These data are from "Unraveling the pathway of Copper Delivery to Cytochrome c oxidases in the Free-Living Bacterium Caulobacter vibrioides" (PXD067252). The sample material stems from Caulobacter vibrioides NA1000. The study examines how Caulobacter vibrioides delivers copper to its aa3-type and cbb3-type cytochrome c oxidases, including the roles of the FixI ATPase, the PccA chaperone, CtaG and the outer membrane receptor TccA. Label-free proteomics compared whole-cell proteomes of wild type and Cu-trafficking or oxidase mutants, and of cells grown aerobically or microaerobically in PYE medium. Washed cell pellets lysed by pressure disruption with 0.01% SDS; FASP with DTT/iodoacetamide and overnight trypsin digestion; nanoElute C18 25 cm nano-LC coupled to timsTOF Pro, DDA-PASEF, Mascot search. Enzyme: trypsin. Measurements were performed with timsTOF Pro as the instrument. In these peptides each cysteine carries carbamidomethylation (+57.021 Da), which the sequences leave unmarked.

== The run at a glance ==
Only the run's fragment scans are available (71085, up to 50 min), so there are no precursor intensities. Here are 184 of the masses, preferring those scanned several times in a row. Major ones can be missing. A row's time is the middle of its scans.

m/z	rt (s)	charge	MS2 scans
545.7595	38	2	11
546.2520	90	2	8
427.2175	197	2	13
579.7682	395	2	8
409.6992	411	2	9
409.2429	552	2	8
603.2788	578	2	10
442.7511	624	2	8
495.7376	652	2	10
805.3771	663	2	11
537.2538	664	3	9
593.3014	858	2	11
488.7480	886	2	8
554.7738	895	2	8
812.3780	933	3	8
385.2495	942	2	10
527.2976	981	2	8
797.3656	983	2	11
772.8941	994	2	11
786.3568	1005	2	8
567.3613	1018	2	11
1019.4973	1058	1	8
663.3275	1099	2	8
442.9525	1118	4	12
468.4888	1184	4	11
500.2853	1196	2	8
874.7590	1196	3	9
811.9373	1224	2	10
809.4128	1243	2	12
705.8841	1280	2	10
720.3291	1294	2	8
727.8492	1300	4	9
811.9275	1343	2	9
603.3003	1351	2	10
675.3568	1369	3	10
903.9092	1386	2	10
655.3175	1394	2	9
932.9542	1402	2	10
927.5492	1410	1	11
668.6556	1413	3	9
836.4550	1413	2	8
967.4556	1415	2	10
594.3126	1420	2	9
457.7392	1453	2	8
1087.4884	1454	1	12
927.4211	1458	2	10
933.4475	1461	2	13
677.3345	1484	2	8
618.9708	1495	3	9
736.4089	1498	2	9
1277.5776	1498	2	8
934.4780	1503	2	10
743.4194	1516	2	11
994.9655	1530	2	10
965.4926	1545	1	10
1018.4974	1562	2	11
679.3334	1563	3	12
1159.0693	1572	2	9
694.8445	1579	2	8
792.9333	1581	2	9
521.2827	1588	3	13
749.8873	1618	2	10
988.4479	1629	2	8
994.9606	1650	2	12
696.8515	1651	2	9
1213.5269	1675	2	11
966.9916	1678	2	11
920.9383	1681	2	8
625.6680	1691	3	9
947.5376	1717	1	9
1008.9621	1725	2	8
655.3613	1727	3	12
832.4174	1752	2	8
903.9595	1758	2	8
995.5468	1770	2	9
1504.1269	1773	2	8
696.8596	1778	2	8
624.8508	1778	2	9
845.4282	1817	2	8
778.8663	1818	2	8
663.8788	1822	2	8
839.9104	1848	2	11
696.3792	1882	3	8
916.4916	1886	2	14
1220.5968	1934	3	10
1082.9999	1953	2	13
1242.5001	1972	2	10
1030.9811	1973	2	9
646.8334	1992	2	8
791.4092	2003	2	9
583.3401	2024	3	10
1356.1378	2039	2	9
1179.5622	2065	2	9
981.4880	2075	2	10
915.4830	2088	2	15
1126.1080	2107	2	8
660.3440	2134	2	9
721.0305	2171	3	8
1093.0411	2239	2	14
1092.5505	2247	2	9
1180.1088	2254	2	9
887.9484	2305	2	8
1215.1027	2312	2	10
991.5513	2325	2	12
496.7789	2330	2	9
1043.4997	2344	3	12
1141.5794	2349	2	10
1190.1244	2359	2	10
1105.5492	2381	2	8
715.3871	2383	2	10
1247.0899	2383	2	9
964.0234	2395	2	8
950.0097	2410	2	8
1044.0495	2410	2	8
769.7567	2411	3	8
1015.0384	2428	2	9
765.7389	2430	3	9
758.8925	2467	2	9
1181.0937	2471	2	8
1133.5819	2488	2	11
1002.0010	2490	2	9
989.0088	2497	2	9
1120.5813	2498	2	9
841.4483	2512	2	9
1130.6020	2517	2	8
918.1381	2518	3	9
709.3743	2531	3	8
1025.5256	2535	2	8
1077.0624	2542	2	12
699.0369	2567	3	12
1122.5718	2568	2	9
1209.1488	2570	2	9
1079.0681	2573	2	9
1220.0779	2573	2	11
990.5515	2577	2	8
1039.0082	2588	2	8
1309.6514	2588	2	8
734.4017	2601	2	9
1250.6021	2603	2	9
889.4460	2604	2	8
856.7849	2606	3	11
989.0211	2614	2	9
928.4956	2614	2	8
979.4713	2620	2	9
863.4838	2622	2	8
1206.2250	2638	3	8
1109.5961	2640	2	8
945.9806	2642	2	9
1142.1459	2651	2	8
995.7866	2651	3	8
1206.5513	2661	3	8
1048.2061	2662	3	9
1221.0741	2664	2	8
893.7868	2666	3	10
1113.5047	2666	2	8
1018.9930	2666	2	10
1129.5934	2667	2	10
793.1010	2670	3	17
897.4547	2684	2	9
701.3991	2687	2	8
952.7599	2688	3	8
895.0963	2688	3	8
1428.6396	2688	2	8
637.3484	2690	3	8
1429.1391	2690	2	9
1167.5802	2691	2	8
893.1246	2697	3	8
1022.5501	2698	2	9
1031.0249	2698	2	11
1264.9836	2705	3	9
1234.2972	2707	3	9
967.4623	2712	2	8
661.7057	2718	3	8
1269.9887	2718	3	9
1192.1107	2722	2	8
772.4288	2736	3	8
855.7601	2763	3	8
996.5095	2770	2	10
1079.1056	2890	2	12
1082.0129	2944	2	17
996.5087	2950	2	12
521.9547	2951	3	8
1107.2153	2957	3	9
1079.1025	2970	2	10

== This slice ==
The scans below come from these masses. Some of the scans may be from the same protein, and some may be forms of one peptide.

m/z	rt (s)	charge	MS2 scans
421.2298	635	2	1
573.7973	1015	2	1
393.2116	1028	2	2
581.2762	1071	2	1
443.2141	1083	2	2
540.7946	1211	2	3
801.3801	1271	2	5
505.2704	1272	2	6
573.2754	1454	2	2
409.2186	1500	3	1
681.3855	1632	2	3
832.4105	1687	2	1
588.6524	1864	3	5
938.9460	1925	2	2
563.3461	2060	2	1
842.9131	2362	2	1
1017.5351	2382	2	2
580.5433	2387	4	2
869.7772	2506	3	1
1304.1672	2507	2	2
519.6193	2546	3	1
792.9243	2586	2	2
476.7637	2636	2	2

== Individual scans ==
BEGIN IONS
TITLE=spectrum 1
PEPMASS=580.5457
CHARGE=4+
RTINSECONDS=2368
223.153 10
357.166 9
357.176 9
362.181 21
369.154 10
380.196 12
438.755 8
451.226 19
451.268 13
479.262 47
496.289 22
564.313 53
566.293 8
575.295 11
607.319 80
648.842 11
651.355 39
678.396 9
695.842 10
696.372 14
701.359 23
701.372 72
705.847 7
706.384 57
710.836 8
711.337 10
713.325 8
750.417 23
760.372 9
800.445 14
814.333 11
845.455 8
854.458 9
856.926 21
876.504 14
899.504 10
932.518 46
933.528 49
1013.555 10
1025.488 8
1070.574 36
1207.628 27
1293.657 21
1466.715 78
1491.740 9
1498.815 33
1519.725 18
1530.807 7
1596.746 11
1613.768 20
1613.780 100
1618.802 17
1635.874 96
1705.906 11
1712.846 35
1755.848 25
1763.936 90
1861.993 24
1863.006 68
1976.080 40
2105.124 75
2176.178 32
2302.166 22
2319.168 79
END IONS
Best hit: HIEVQVFGDSHGNVVHLFER 99%
From: Methylcrotonyl-CoA carboxylase biotin-containing subunit (CCNA_02250, A0A0H3C9X8)
Fragment assignments: 451.226 [y3], 564.313 [y4], 701.372 [y5], 800.445 [y6], 899.504 [y7], 1013.555 [y8], 1070.574 [y9], 1207.628 [y10], 1466.715 [y13], 1613.780 [y14], 1712.846 [y15], 856.926 [y15(2+)], 380.196 [b3], 479.262 [b4], 607.319 [b5], 706.384 [b6], 1025.488 [b9], 710.836 [b13(2+)], 1519.725 [b14], 760.372 [b14(2+)], 1618.802 [b15], 1755.848 [b16], 1596.746 [y14-17], 362.181 [b3-18], 223.153 [a2], 451.268 [a4], 678.396 [a6], 1491.740 [a14], 2319.168 [precursor], 357.176 [int EVQ], 711.337 [b13(2+) 13C]

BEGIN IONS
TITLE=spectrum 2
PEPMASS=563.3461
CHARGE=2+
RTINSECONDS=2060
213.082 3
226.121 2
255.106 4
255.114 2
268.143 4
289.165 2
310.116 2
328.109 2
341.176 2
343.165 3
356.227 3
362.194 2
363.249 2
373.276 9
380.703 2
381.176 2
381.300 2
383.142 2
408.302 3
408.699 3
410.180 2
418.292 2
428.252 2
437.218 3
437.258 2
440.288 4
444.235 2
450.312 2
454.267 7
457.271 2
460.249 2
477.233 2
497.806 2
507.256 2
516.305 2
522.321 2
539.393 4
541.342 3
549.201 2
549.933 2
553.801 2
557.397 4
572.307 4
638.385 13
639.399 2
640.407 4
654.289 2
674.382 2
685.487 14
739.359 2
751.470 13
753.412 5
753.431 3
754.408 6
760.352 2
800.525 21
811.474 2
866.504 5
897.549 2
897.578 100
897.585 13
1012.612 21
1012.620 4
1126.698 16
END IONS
Best hit: LDPDKLALIK 99%
From: ER-bound oxygenase mpaB/mpaB'/Rubber oxygenase catalytic domain-containing protein (CCNA_00958, A0A0H3C887)
Fragment assignments: 373.276 [y3], 557.397 [y5], 685.487 [y6], 800.525 [y7], 897.578 [y8], 1012.612 [y9], 753.412 [b7], 866.504 [b8], 440.288 [y8-18(2+)], 497.806 [y9-18(2+)], 428.252 [int DKLA], 454.267 [int PDKL], 638.385 [int PDKLAL]

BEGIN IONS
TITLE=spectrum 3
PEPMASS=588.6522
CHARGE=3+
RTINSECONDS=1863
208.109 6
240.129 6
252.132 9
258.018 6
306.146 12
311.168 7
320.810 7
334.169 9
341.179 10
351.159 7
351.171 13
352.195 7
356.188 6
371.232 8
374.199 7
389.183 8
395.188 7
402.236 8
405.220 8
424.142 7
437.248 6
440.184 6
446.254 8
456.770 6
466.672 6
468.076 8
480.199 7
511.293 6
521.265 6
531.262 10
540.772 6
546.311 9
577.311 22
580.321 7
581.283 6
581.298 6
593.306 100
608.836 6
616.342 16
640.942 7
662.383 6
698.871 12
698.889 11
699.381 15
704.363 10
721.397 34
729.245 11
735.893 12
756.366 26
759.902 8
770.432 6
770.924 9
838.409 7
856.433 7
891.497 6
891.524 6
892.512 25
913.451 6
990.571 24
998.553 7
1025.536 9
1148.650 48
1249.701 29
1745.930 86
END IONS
Best hit: QPAAFTGTVGIKPTYGR 99%
From: Glutamyl-tRNA(Gln) amidotransferase subunit A (gatA, B8GZJ5)
Fragment assignments: 593.306 [y5], 721.397 [y6], 891.497 [y8], 446.254 [y8(2+)], 990.571 [y9], 546.311 [y10(2+)], 1148.650 [y11], 1249.701 [y12], 698.889 [y13(2+)], 704.363 [y6-17], 352.195 [y6-18(2+)], 437.248 [y8-18(2+)], 616.342 [y12-18(2+)], 208.109 [b2-18], 351.171 [b4-17], 756.366 [b8-18], 856.433 [b9-17], 913.451 [b10-17], 1025.536 [b11-18], 577.311 [b12-18(2+)], 306.146 [int FTG]

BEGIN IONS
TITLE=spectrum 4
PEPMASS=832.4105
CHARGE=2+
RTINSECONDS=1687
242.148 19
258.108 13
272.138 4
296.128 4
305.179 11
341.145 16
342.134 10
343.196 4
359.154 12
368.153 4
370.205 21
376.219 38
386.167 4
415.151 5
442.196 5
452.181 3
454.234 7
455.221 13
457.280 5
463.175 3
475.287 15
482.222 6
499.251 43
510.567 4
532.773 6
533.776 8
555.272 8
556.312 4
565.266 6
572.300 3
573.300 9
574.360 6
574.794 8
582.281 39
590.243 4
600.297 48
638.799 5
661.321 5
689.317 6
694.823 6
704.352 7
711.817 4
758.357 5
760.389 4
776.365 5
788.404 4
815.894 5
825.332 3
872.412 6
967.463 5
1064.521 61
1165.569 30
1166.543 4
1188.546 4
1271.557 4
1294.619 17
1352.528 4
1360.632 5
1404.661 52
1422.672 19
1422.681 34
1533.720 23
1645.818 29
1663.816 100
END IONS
Best hit: LQQETPDDYVVATGK 99%
From: GDP-mannose 4,6-dehydratase (gmd, O85352)
Fragment assignments: 305.179 [y3], 376.219 [y4], 475.287 [y5], 574.360 [y6], 967.463 [y9], 1064.521 [y10], 532.773 [y10(2+)], 1165.569 [y11], 1294.619 [y12], 1422.672 [y13], 242.148 [b2], 370.205 [b3], 499.251 [b4], 600.297 [b5], 457.280 [y5-18], 638.799 [y12-18(2+)], 1404.661 [y13-18], 1533.720 [y14-17], 482.222 [b4-17], 582.281 [b5-18], 1271.557 [b11-17], 572.300 [a5], 1663.816 [precursor], 258.108 [int QE], 341.145 [int QET-18], 359.154 [int QET], 368.153 [int QQE-18], 386.167 [int QQE], 590.243 [int PDDYV], 689.317 [int PDDYVV]

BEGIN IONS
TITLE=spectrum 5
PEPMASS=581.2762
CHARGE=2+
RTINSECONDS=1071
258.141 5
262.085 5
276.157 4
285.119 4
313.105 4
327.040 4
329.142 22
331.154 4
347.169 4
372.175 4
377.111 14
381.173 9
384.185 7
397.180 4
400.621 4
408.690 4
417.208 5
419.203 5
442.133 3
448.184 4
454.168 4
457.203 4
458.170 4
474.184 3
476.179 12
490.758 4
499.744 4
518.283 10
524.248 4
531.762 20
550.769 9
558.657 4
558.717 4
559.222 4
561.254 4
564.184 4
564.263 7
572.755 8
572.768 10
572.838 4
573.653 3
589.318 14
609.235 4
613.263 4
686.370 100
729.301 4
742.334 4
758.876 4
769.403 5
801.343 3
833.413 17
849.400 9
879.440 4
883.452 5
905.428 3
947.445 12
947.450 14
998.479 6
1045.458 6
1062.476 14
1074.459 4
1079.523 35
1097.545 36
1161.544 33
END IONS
Best hit: VDNM[Oxidation]PAEIEK 99%
From: Glutamyl-tRNA(Gln) amidotransferase subunit A (gatA, B8GZJ5)
Fragment assignments: 276.157 [y2], 518.283 [y4], 589.318 [y5], 686.370 [y6], 833.413 [y7], 417.208 [y7(2+)], 947.450 [y8], 1062.476 [y9], 329.142 [b3], 476.179 [b4], 258.141 [y2-18], 408.690 [y7-17(2+)], 883.452 [y8-64], 998.479 [y9-64], 1045.458 [y9-17], 458.170 [b4-18], 448.184 [a4], 572.768 [precursor-17(2+)], 1161.544 [precursor], 262.085 [int NM[Oxidation]], 372.175 [int EIE], 377.111 [int DNM[Oxidation]]

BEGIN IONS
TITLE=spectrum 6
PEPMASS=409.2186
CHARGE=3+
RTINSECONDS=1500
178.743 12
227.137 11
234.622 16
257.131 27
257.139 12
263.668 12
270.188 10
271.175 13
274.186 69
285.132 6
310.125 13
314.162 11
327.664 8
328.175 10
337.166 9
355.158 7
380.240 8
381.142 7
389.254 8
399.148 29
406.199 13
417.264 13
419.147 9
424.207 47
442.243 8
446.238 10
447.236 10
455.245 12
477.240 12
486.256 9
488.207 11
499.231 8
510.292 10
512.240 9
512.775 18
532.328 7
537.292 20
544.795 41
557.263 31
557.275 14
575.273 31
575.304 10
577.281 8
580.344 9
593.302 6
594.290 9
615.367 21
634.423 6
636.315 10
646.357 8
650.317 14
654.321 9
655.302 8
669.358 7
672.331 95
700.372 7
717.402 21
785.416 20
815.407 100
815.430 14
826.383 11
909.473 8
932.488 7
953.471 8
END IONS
Best hit: HFRLPEGDVR 99%
From: Methylcrotonyl-CoA carboxylase biotin-containing subunit (CCNA_02250, A0A0H3C9X8)
Fragment assignments: 274.186 [y2], 446.238 [y4], 575.273 [y5], 672.331 [y6], 785.416 [y7], 544.795 [y9(2+)], 285.132 [b2], 557.263 [y5-18], 654.321 [y6-18], 655.302 [y6-17], 327.664 [y6-18(2+)], 424.207 [b3-17], 537.292 [b4-17], 257.139 [a2], 399.148 [int PEGD]

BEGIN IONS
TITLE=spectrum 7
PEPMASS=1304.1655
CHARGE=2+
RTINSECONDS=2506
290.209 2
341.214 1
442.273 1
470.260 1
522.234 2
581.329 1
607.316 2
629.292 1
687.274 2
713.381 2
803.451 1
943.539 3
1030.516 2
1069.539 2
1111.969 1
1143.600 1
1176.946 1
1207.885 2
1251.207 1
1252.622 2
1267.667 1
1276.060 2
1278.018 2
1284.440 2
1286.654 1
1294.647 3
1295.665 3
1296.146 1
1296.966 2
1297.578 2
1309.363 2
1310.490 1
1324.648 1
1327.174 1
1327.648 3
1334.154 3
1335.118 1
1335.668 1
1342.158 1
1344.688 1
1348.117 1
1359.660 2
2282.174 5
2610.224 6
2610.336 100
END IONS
Best hit: LQVEHPVTEMVTGQDLVEWQLR 90%
From: Methylcrotonyl-CoA carboxylase biotin-containing subunit (CCNA_02250, A0A0H3C9X8)
Fragment assignments: 943.539 [y7], 1344.688 [y11], 1069.539 [y18(2+)], 341.214 [b3], 470.260 [b4], 607.316 [b5], 803.451 [b7], 713.381 [y5-18], 1327.648 [y11-17], 1295.665 [precursor-17(2+)]

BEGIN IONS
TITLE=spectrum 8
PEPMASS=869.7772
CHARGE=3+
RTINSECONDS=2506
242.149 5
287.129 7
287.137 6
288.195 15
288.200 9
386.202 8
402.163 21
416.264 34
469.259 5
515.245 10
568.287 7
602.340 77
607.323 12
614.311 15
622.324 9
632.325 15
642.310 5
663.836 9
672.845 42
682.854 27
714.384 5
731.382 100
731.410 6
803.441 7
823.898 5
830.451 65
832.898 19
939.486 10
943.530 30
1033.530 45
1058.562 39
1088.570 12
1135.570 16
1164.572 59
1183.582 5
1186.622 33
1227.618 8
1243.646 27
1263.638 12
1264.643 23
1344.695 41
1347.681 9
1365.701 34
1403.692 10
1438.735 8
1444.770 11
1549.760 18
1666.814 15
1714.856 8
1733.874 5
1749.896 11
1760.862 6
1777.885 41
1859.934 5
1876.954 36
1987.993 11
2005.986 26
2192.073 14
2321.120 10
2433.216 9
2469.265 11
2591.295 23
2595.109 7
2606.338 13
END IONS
Same neutral mass as scan 7, at another charge and at about the same time. Shared peaks include scan 7's b5, b7, y7 and y11.
Best hit: LQVEHPVTEMVTGQDLVEWQLR 99%
From: Methylcrotonyl-CoA carboxylase biotin-containing subunit (CCNA_02250, A0A0H3C9X8)
Fragment assignments: 288.200 [y2], 416.264 [y3], 602.340 [y4], 731.382 [y5], 830.451 [y6], 943.530 [y7], 1058.562 [y8], 1186.622 [y9], 1243.646 [y10], 622.324 [y10(2+)], 1344.695 [y11], 672.845 [y11(2+)], 1183.582 [y20(2+)], 242.149 [b2], 607.323 [b5], 803.441 [b7], 1033.530 [b9], 1164.572 [b10], 1263.638 [b11], 632.325 [b11(2+)], 682.854 [b12(2+)], 1549.760 [b14], 832.898 [b15(2+)], 1777.885 [b16], 1876.954 [b17], 2005.986 [b18], 2192.073 [b19], 2433.216 [b21], 663.836 [y11-18(2+)], 1347.681 [b12-17], 1403.692 [b13-18], 823.898 [b15-18(2+)], 1760.862 [b16-17], 1859.934 [b17-17], 1987.993 [b18-18], 287.137 [int TGQ], 386.202 [int VTGQ], 402.163 [int TGQD]

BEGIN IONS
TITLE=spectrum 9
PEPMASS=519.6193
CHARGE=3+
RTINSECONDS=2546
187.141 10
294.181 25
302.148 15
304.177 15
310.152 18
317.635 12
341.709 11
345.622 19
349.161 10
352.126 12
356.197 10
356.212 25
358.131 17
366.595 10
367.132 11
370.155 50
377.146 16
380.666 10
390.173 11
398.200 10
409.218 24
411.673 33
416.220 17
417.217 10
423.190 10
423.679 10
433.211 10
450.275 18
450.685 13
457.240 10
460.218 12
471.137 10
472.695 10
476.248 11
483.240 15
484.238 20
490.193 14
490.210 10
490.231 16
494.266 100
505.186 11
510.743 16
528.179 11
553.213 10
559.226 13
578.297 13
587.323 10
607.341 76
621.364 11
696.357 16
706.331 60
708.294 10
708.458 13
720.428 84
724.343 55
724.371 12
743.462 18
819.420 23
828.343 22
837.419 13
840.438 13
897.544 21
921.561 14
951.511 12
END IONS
Best hit: MTHIGPSILIEAFK 99%
From: HTH/XRE-family transcriptional regulator (CCNA_02800, A0A0H3CA09)
Fragment assignments: 294.181 [y2], 494.266 [y4], 607.341 [y5], 304.177 [y5(2+)], 720.428 [y6], 370.155 [b3], 483.240 [b4], 724.343 [b7], 837.419 [b8], 476.248 [y4-18], 310.152 [b6-18(2+)], 706.331 [b7-18], 819.420 [b8-18], 409.218 [int THIG]

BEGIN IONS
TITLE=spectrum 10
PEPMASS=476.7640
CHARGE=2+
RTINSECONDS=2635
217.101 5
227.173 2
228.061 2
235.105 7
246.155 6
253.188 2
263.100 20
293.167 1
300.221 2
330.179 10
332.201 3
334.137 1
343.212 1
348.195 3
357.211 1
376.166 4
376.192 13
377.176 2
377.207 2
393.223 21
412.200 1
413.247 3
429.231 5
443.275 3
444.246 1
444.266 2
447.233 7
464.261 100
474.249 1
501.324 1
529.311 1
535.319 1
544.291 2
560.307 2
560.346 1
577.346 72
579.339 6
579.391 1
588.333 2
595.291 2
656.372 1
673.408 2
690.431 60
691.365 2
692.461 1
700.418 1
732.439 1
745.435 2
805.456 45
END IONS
Best hit: FDLLAFAR 99%
From: Inositol ABC transport system, permease protein IatP (iatP, A0A0H3C5V7)
Fragment assignments: 246.155 [y2], 393.223 [y3], 464.261 [y4], 577.346 [y5], 690.431 [y6], 805.456 [y7], 263.100 [b2], 376.192 [b3], 560.307 [b5], 447.233 [y4-17], 673.408 [y6-17], 235.105 [a2], 348.195 [a3]

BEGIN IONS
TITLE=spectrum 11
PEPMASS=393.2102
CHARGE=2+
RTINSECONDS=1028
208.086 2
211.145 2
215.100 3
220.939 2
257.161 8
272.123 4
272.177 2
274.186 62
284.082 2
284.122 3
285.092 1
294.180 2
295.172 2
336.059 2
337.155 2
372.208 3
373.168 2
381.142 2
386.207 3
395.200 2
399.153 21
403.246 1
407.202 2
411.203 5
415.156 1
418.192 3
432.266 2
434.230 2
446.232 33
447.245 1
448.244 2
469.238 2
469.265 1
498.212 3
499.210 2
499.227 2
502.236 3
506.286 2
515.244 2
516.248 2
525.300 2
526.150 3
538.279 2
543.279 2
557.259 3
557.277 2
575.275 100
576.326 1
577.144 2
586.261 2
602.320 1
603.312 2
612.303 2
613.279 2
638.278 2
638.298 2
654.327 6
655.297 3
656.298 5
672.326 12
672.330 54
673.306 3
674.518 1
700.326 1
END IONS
Compared with scan 6, the neutral mass is about 440.23 Da lighter. The peaks in common include scan 6's y2, y4, y5 and y6.
Best hit: LPEGDVR 98%
From: Methylcrotonyl-CoA carboxylase biotin-containing subunit (CCNA_02250, A0A0H3C9X8)
Fragment assignments: 274.186 [y2], 446.232 [y4], 575.275 [y5], 672.330 [y6], 211.145 [b2], 257.161 [y2-17], 557.277 [y5-18], 654.327 [y6-18], 655.297 [y6-17], 215.100 [int DV], 272.123 [int GDV], 284.122 [int PEG]

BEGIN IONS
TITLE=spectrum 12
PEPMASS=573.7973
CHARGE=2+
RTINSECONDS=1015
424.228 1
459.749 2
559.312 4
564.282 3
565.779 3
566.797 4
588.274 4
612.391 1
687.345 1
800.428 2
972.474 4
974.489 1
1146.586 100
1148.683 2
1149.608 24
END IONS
Best hit: RSASADVIGDR 90%
From: GDP-mannose 4,6-dehydratase (gmd, O85352)
Fragment assignments: 588.274 [b6], 687.345 [b7], 800.428 [b8], 972.474 [b10], 1146.586 [precursor]

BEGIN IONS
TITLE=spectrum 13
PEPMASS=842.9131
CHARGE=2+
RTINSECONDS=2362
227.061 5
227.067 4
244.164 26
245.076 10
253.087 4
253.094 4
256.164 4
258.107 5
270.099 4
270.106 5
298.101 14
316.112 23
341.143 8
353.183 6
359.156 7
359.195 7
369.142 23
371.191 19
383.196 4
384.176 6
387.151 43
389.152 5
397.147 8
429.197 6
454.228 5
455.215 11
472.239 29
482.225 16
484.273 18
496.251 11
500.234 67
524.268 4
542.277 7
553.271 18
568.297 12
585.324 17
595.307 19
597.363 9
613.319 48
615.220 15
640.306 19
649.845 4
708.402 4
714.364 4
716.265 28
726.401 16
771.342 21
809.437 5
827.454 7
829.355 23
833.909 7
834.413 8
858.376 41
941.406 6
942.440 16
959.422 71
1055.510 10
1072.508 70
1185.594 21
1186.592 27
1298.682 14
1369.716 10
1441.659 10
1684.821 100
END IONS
Best hit: EDAALLLTSMSGHDPK 99%
From: Glutamyl-tRNA(Gln) amidotransferase subunit A (gatA, B8GZJ5)
Fragment assignments: 244.164 [y2], 359.195 [y3], 496.251 [y4], 553.271 [y5], 640.306 [y6], 771.342 [y7], 858.376 [y8], 959.422 [y9], 1072.508 [y10], 1185.594 [y11], 1298.682 [y12], 649.845 [y12(2+)], 1369.716 [y13], 245.076 [b2], 316.112 [b3], 387.151 [b4], 500.234 [b5], 613.319 [b6], 726.401 [b7], 827.454 [b8], 1441.659 [b14], 941.406 [y9-18], 227.067 [b2-18], 298.101 [b3-18], 369.142 [b4-18], 482.225 [b5-18], 595.307 [b6-18], 708.402 [b7-18], 809.437 [b8-18], 359.156 [a4], 472.239 [a5], 585.324 [a6], 833.909 [precursor-18(2+)], 1684.821 [precursor], 253.094 [int HD], 256.164 [int AAL], 258.107 [int DAA], 371.191 [int DAAL], 397.147 [int SGHD], 834.413 [precursor-18(2+) 13C], 1186.592 [y11 13C]

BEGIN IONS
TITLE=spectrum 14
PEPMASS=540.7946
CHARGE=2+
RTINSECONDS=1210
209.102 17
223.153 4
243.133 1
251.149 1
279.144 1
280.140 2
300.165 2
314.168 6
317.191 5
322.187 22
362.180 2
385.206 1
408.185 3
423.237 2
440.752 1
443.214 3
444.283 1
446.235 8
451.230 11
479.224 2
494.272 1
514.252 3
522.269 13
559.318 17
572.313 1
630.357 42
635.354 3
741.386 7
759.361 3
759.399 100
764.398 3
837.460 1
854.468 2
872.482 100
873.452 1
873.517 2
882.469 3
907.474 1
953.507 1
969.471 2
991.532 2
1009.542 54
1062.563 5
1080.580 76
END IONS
Best hit: AHIEAIEAAR 99%
From: Glutamyl-tRNA(Gln) amidotransferase subunit A (gatA, B8GZJ5)
Fragment assignments: 317.191 [y3], 446.235 [y4], 559.318 [y5], 630.357 [y6], 759.399 [y7], 872.482 [y8], 1009.542 [y9], 209.102 [b2], 322.187 [b3], 451.230 [b4], 522.269 [b5], 635.354 [b6], 764.398 [b7], 300.165 [y3-17], 741.386 [y7-18], 854.468 [y8-18], 991.532 [y9-18], 423.237 [a4], 494.272 [a5], 1080.580 [precursor], 243.133 [int IE], 251.149 [int HI], 314.168 [int IEA], 385.206 [int AIEA], 443.214 [int EAIE]

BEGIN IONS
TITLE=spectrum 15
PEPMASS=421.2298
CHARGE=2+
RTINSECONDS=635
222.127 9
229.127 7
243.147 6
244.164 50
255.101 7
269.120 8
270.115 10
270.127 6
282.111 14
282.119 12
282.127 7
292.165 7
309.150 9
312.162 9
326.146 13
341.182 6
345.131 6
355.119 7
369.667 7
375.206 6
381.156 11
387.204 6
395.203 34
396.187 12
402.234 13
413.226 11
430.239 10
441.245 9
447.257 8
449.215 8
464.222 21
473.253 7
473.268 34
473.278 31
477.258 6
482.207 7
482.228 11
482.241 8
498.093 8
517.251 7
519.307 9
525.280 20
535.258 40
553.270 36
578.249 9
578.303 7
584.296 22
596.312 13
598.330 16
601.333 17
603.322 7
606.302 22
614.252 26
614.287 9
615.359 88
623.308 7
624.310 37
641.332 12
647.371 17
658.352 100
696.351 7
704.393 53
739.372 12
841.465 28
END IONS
Best hit: HGSISAAAK 99%
From: Molybdenum-pterin binding protein mopB (mopB, A0A0H3C3B5)
Fragment assignments: 447.257 [y5], 647.371 [y7], 704.393 [y8], 282.119 [b3], 395.203 [b4], 482.241 [b5], 553.270 [b6], 624.310 [b7], 464.222 [b5-18], 535.258 [b6-18], 606.302 [b7-18], 525.280 [a6], 596.312 [a7]

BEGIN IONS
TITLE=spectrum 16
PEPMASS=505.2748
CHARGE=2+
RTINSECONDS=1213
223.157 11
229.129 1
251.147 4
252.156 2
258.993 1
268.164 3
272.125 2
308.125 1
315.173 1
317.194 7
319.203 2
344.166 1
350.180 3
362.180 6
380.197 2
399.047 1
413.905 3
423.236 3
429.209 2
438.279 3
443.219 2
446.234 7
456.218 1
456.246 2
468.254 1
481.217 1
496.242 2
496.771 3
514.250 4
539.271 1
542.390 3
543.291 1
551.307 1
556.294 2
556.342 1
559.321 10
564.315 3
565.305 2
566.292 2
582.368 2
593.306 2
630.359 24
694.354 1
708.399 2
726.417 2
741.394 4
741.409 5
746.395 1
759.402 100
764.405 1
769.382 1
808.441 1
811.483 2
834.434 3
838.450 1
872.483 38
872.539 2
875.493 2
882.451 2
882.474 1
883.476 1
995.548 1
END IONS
Against scan 14, the neutral mass is about 71.04 Da lighter. Recurring here: scan 14's y3, y4, y5, y6, y7 and y8. Shifted by that mass: that scan's b3 to 251.147 (b2 here), b4 to 380.197 (b3 here), b6 to 564.315 (b5 here).
Best hit: HIEAIEAAR 99%
From: Glutamyl-tRNA(Gln) amidotransferase subunit A (gatA, B8GZJ5)
Fragment assignments: 317.194 [y3], 446.234 [y4], 559.321 [y5], 630.359 [y6], 759.402 [y7], 872.483 [y8], 251.147 [b2], 380.197 [b3], 564.315 [b5], 764.405 [b7], 229.129 [y2-17], 429.209 [y4-17], 741.394 [y7-18], 362.180 [b3-18], 746.395 [b7-18], 223.157 [a2], 496.771 [precursor-17(2+)], 272.125 [int EAA]

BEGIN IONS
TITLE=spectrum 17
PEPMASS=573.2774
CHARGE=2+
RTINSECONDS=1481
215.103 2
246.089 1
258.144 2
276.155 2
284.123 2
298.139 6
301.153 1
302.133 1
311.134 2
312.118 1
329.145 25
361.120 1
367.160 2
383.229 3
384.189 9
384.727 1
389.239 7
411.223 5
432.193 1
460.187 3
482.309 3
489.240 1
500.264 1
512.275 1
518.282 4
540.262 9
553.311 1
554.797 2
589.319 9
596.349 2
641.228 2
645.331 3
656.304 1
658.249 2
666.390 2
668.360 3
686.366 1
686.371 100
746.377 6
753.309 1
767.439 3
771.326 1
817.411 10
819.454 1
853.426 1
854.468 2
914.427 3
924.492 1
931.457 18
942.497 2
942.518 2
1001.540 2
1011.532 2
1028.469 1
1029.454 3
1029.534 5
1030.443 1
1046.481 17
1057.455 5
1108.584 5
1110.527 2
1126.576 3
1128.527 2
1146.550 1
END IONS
Against scan 5, this peptide measures about 16.00 Da lighter. The peaks in common include that scan's b3, y2, y4, y5 and y6. Moved by the same mass: that scan's b4 to 460.187, y7 to 817.411, y8 to 931.457, y9 to 1046.481.
Best hit: VDNMPAEIEK 99%
From: Glutamyl-tRNA(Gln) amidotransferase subunit A (gatA, B8GZJ5)
Fragment assignments: 276.155 [y2], 389.239 [y3], 518.282 [y4], 589.319 [y5], 686.371 [y6], 817.411 [y7], 931.457 [y8], 1046.481 [y9], 215.103 [b2], 329.145 [b3], 460.187 [b4], 258.144 [y2-18], 668.360 [y6-18], 914.427 [y8-17], 1028.469 [y9-18], 1029.454 [y9-17], 311.134 [b3-18], 312.118 [b3-17], 301.153 [a3], 432.193 [a4], 246.089 [int NM], 298.139 [int PAE], 361.120 [int DNM], 411.223 [int PAEI], 540.262 [int PAEIE]

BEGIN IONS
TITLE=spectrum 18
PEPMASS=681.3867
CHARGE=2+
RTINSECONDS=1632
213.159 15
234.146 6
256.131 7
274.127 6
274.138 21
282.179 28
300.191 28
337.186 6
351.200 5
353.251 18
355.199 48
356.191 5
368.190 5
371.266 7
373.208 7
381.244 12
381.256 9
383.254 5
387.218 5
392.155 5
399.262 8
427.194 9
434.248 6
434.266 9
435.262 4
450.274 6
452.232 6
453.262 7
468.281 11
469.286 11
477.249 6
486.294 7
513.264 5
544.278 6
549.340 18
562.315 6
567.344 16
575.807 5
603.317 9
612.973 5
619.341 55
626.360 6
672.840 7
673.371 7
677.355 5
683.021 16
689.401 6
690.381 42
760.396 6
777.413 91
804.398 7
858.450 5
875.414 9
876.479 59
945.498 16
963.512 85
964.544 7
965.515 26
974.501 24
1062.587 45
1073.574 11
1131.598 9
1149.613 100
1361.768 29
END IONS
Best hit: IVSVSVSAGQTVSK 99%
From: Methylcrotonyl-CoA carboxylase biotin-containing subunit (CCNA_02250, A0A0H3C9X8)
Fragment assignments: 234.146 [y2], 434.266 [y4], 562.315 [y5], 619.341 [y6], 690.381 [y7], 777.413 [y8], 876.479 [y9], 963.512 [y10], 1062.587 [y11], 1149.613 [y12], 213.159 [b2], 300.191 [b3], 399.262 [b4], 486.294 [b5], 760.396 [y8-17], 945.498 [y10-18], 1131.598 [y12-18], 282.179 [b3-18], 381.244 [b4-18], 468.281 [b5-18], 567.344 [b6-18], 371.266 [a4], 1361.768 [precursor], 256.131 [int SVS-18], 274.138 [int SVS], 373.208 [int VSVS]

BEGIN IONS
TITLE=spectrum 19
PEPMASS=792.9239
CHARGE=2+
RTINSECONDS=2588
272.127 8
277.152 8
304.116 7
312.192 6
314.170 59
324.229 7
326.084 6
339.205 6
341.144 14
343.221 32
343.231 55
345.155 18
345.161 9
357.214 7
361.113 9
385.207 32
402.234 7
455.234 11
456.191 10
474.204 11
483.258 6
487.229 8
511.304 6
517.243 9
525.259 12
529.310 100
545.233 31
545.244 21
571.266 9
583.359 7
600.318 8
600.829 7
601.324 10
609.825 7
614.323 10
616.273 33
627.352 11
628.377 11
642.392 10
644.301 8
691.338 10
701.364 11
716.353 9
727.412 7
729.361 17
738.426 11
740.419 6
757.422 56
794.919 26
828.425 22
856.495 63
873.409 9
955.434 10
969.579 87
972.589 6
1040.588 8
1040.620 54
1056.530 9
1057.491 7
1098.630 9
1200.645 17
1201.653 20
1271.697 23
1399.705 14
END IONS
Best hit: LAEACALVEVWPVK 99%
From: Methylcrotonyl-CoA carboxylase biotin-containing subunit (CCNA_02250, A0A0H3C9X8)
Fragment assignments: 343.231 [y3], 529.310 [y4], 628.377 [y5], 757.422 [y6], 856.495 [y7], 969.579 [y8], 1040.620 [y9], 1200.645 [y10], 600.829 [y10(2+)], 1271.697 [y11], 314.170 [b3], 385.207 [b4], 545.244 [b5], 616.273 [b6], 729.361 [b7], 828.425 [b8], 1056.530 [b10], 511.304 [y4-18], 627.352 [y11-18(2+)], 357.214 [a4], 517.243 [a5], 701.364 [a7], 345.161 [int CAL], 1201.653 [y10 13C]

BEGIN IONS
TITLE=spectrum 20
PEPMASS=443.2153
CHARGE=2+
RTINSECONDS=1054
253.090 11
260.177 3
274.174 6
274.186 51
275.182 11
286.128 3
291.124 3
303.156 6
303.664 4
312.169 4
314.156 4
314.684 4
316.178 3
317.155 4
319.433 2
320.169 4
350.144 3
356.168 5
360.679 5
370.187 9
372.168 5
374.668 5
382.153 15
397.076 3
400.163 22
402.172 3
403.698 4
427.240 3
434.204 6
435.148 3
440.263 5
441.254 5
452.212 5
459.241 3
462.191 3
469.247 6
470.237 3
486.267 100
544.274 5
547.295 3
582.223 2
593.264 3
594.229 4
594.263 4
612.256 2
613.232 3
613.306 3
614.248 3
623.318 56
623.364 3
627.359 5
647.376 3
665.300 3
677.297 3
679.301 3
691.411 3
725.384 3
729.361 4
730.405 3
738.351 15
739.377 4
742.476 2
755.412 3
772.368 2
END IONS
Best hit: FDHDPVR 30%; FHDDPVR 15%; FHDPDVR 5%; other 50%
The order of two neighbouring residues is in doubt.
Fragment assignments (first sequence): 274.186 [y2], 486.267 [y4], 623.318 [y5], 312.169 [y5(2+)], 738.351 [y6], 400.163 [b3], 469.247 [y4-17], 303.156 [y5-18(2+)], 360.679 [y6-18(2+)], 382.153 [b3-18], 594.229 [b5-18], 372.168 [a3], 434.204 [precursor-18(2+)], 350.144 [int HDP]

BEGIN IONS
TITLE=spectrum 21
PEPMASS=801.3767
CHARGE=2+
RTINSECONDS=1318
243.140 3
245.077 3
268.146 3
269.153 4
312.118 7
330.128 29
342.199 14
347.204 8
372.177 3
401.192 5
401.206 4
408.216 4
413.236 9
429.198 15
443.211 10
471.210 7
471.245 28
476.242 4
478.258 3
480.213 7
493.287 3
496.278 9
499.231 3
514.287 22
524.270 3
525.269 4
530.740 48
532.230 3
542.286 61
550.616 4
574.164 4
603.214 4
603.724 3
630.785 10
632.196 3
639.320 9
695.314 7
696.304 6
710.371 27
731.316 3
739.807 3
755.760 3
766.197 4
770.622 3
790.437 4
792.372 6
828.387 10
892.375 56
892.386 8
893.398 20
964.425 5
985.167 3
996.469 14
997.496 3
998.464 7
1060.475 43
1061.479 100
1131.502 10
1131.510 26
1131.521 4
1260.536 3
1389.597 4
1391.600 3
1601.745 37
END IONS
Best hit: VIEEAPAPGM[Oxidation]DEATR 99%
From: Methylcrotonyl-CoA carboxylase biotin-containing subunit (CCNA_02250, A0A0H3C9X8)
Fragment assignments: 347.204 [y3], 476.242 [y4], 892.386 [y8], 1060.475 [y10], 530.740 [y10(2+)], 1131.510 [y11], 1260.536 [y12], 630.785 [y12(2+)], 1389.597 [y13], 342.199 [b3], 471.245 [b4], 542.286 [b5], 710.371 [b7], 828.387 [y8-64], 996.469 [y10-64], 524.270 [b5-18], 514.287 [a5], 792.372 [precursor-18(2+)], 1601.745 [precursor], 312.118 [int EEA-18], 330.128 [int EEA], 372.177 [int IEE], 443.211 [int IEEA]

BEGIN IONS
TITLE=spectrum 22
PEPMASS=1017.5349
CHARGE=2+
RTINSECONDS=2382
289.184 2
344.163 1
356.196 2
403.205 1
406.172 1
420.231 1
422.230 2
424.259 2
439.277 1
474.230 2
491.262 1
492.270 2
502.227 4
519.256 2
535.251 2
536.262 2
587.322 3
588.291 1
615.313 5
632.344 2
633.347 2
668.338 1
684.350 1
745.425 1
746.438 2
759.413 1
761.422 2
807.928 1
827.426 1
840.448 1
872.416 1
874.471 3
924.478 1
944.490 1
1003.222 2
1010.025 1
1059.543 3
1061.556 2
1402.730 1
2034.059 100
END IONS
Best hit: GLNAYILETPDKAIDMAAK 99%
From: Glutamyl-tRNA(Gln) amidotransferase subunit A (gatA, B8GZJ5)
Fragment assignments: 289.184 [y3], 420.231 [y4], 535.251 [y5], 1059.543 [y10], 1402.730 [y13], 356.196 [b4], 519.256 [b5], 632.344 [b6], 745.425 [b7], 874.471 [b8], 807.928 [b15(2+)], 944.490 [b18(2+)], 403.205 [y4-17], 502.227 [b5-17], 615.313 [b6-17], 491.262 [a5], 2034.059 [precursor]

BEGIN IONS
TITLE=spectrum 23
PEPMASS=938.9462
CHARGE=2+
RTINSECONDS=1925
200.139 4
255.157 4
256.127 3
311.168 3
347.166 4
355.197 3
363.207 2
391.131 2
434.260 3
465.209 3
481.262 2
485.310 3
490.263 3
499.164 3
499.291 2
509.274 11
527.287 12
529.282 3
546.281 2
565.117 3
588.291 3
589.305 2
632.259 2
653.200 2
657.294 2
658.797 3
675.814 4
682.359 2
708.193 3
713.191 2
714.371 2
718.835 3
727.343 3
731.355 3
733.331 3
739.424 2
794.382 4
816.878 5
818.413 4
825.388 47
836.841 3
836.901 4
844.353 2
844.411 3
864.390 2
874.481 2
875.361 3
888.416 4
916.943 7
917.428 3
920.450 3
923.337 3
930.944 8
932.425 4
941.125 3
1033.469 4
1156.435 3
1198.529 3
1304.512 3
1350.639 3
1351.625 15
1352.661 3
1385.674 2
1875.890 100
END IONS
Best hit: not identified

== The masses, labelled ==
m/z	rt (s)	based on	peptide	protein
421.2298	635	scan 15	HGSISAAAK	mopB
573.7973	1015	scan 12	RSASADVIGDR	gmd
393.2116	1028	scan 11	LPEGDVR	Methylcrotonyl-CoA carboxylase biotin-containing subunit (A0A0H3C9X8)
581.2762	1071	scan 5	VDNM[Oxidation]PAEIEK	gatA
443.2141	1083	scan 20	FDHDPVR (only a guess)	-
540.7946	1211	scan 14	AHIEAIEAAR	gatA
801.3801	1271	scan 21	VIEEAPAPGM[Oxidation]DEATR	Methylcrotonyl-CoA carboxylase biotin-containing subunit (A0A0H3C9X8)
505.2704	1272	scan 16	HIEAIEAAR	gatA
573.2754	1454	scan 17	VDNMPAEIEK	gatA
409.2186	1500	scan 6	HFRLPEGDVR	Methylcrotonyl-CoA carboxylase biotin-containing subunit (A0A0H3C9X8)
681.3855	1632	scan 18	IVSVSVSAGQTVSK	Methylcrotonyl-CoA carboxylase biotin-containing subunit (A0A0H3C9X8)
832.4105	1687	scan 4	LQQETPDDYVVATGK	gmd
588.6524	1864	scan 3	QPAAFTGTVGIKPTYGR	gatA
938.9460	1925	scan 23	unknown	-
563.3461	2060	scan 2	LDPDKLALIK	ER-bound oxygenase mpaB/mpaB'/Rubber oxygenase catalytic domain-containing protein (A0A0H3C887)
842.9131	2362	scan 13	EDAALLLTSMSGHDPK	gatA
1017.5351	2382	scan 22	GLNAYILETPDKAIDMAAK	gatA
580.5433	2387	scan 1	HIEVQVFGDSHGNVVHLFER	Methylcrotonyl-CoA carboxylase biotin-containing subunit (A0A0H3C9X8)
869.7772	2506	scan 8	LQVEHPVTEMVTGQDLVEWQLR	Methylcrotonyl-CoA carboxylase biotin-containing subunit (A0A0H3C9X8)
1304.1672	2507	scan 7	LQVEHPVTEMVTGQDLVEWQLR	Methylcrotonyl-CoA carboxylase biotin-containing subunit (A0A0H3C9X8)
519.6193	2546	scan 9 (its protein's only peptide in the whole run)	MTHIGPSILIEAFK	HTH/XRE-family transcriptional regulator (A0A0H3CA09) (rests on one peptide)
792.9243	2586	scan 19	LAEACALVEVWPVK	Methylcrotonyl-CoA carboxylase biotin-containing subunit (A0A0H3C9X8)
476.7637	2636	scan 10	FDLLAFAR	iatP

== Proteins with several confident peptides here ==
- Scans 1, 6, 7, 8, 11, 18, 19 and 21: 7 peptides of Methylcrotonyl-CoA carboxylase biotin-containing subunit (CCNA_02250, A0A0H3C9X8). These scans cover residues 208-227, 238-252, 298-319, 362-371, 407-420 and 592-605 of its 654 residues.
- Scans 3, 5, 13, 14, 16, 17 and 22: 6 peptides of Glutamyl-tRNA(Gln) amidotransferase subunit A (gatA, B8GZJ5). These scans cover residues 28-56, 184-200, 224-239 and 272-281 of its 489 residues.
- Scans 4 and 12: 2 peptides of GDP-mannose 4,6-dehydratase (gmd, O85352). These scans cover residues 35-45 and 236-250 of its 325 residues.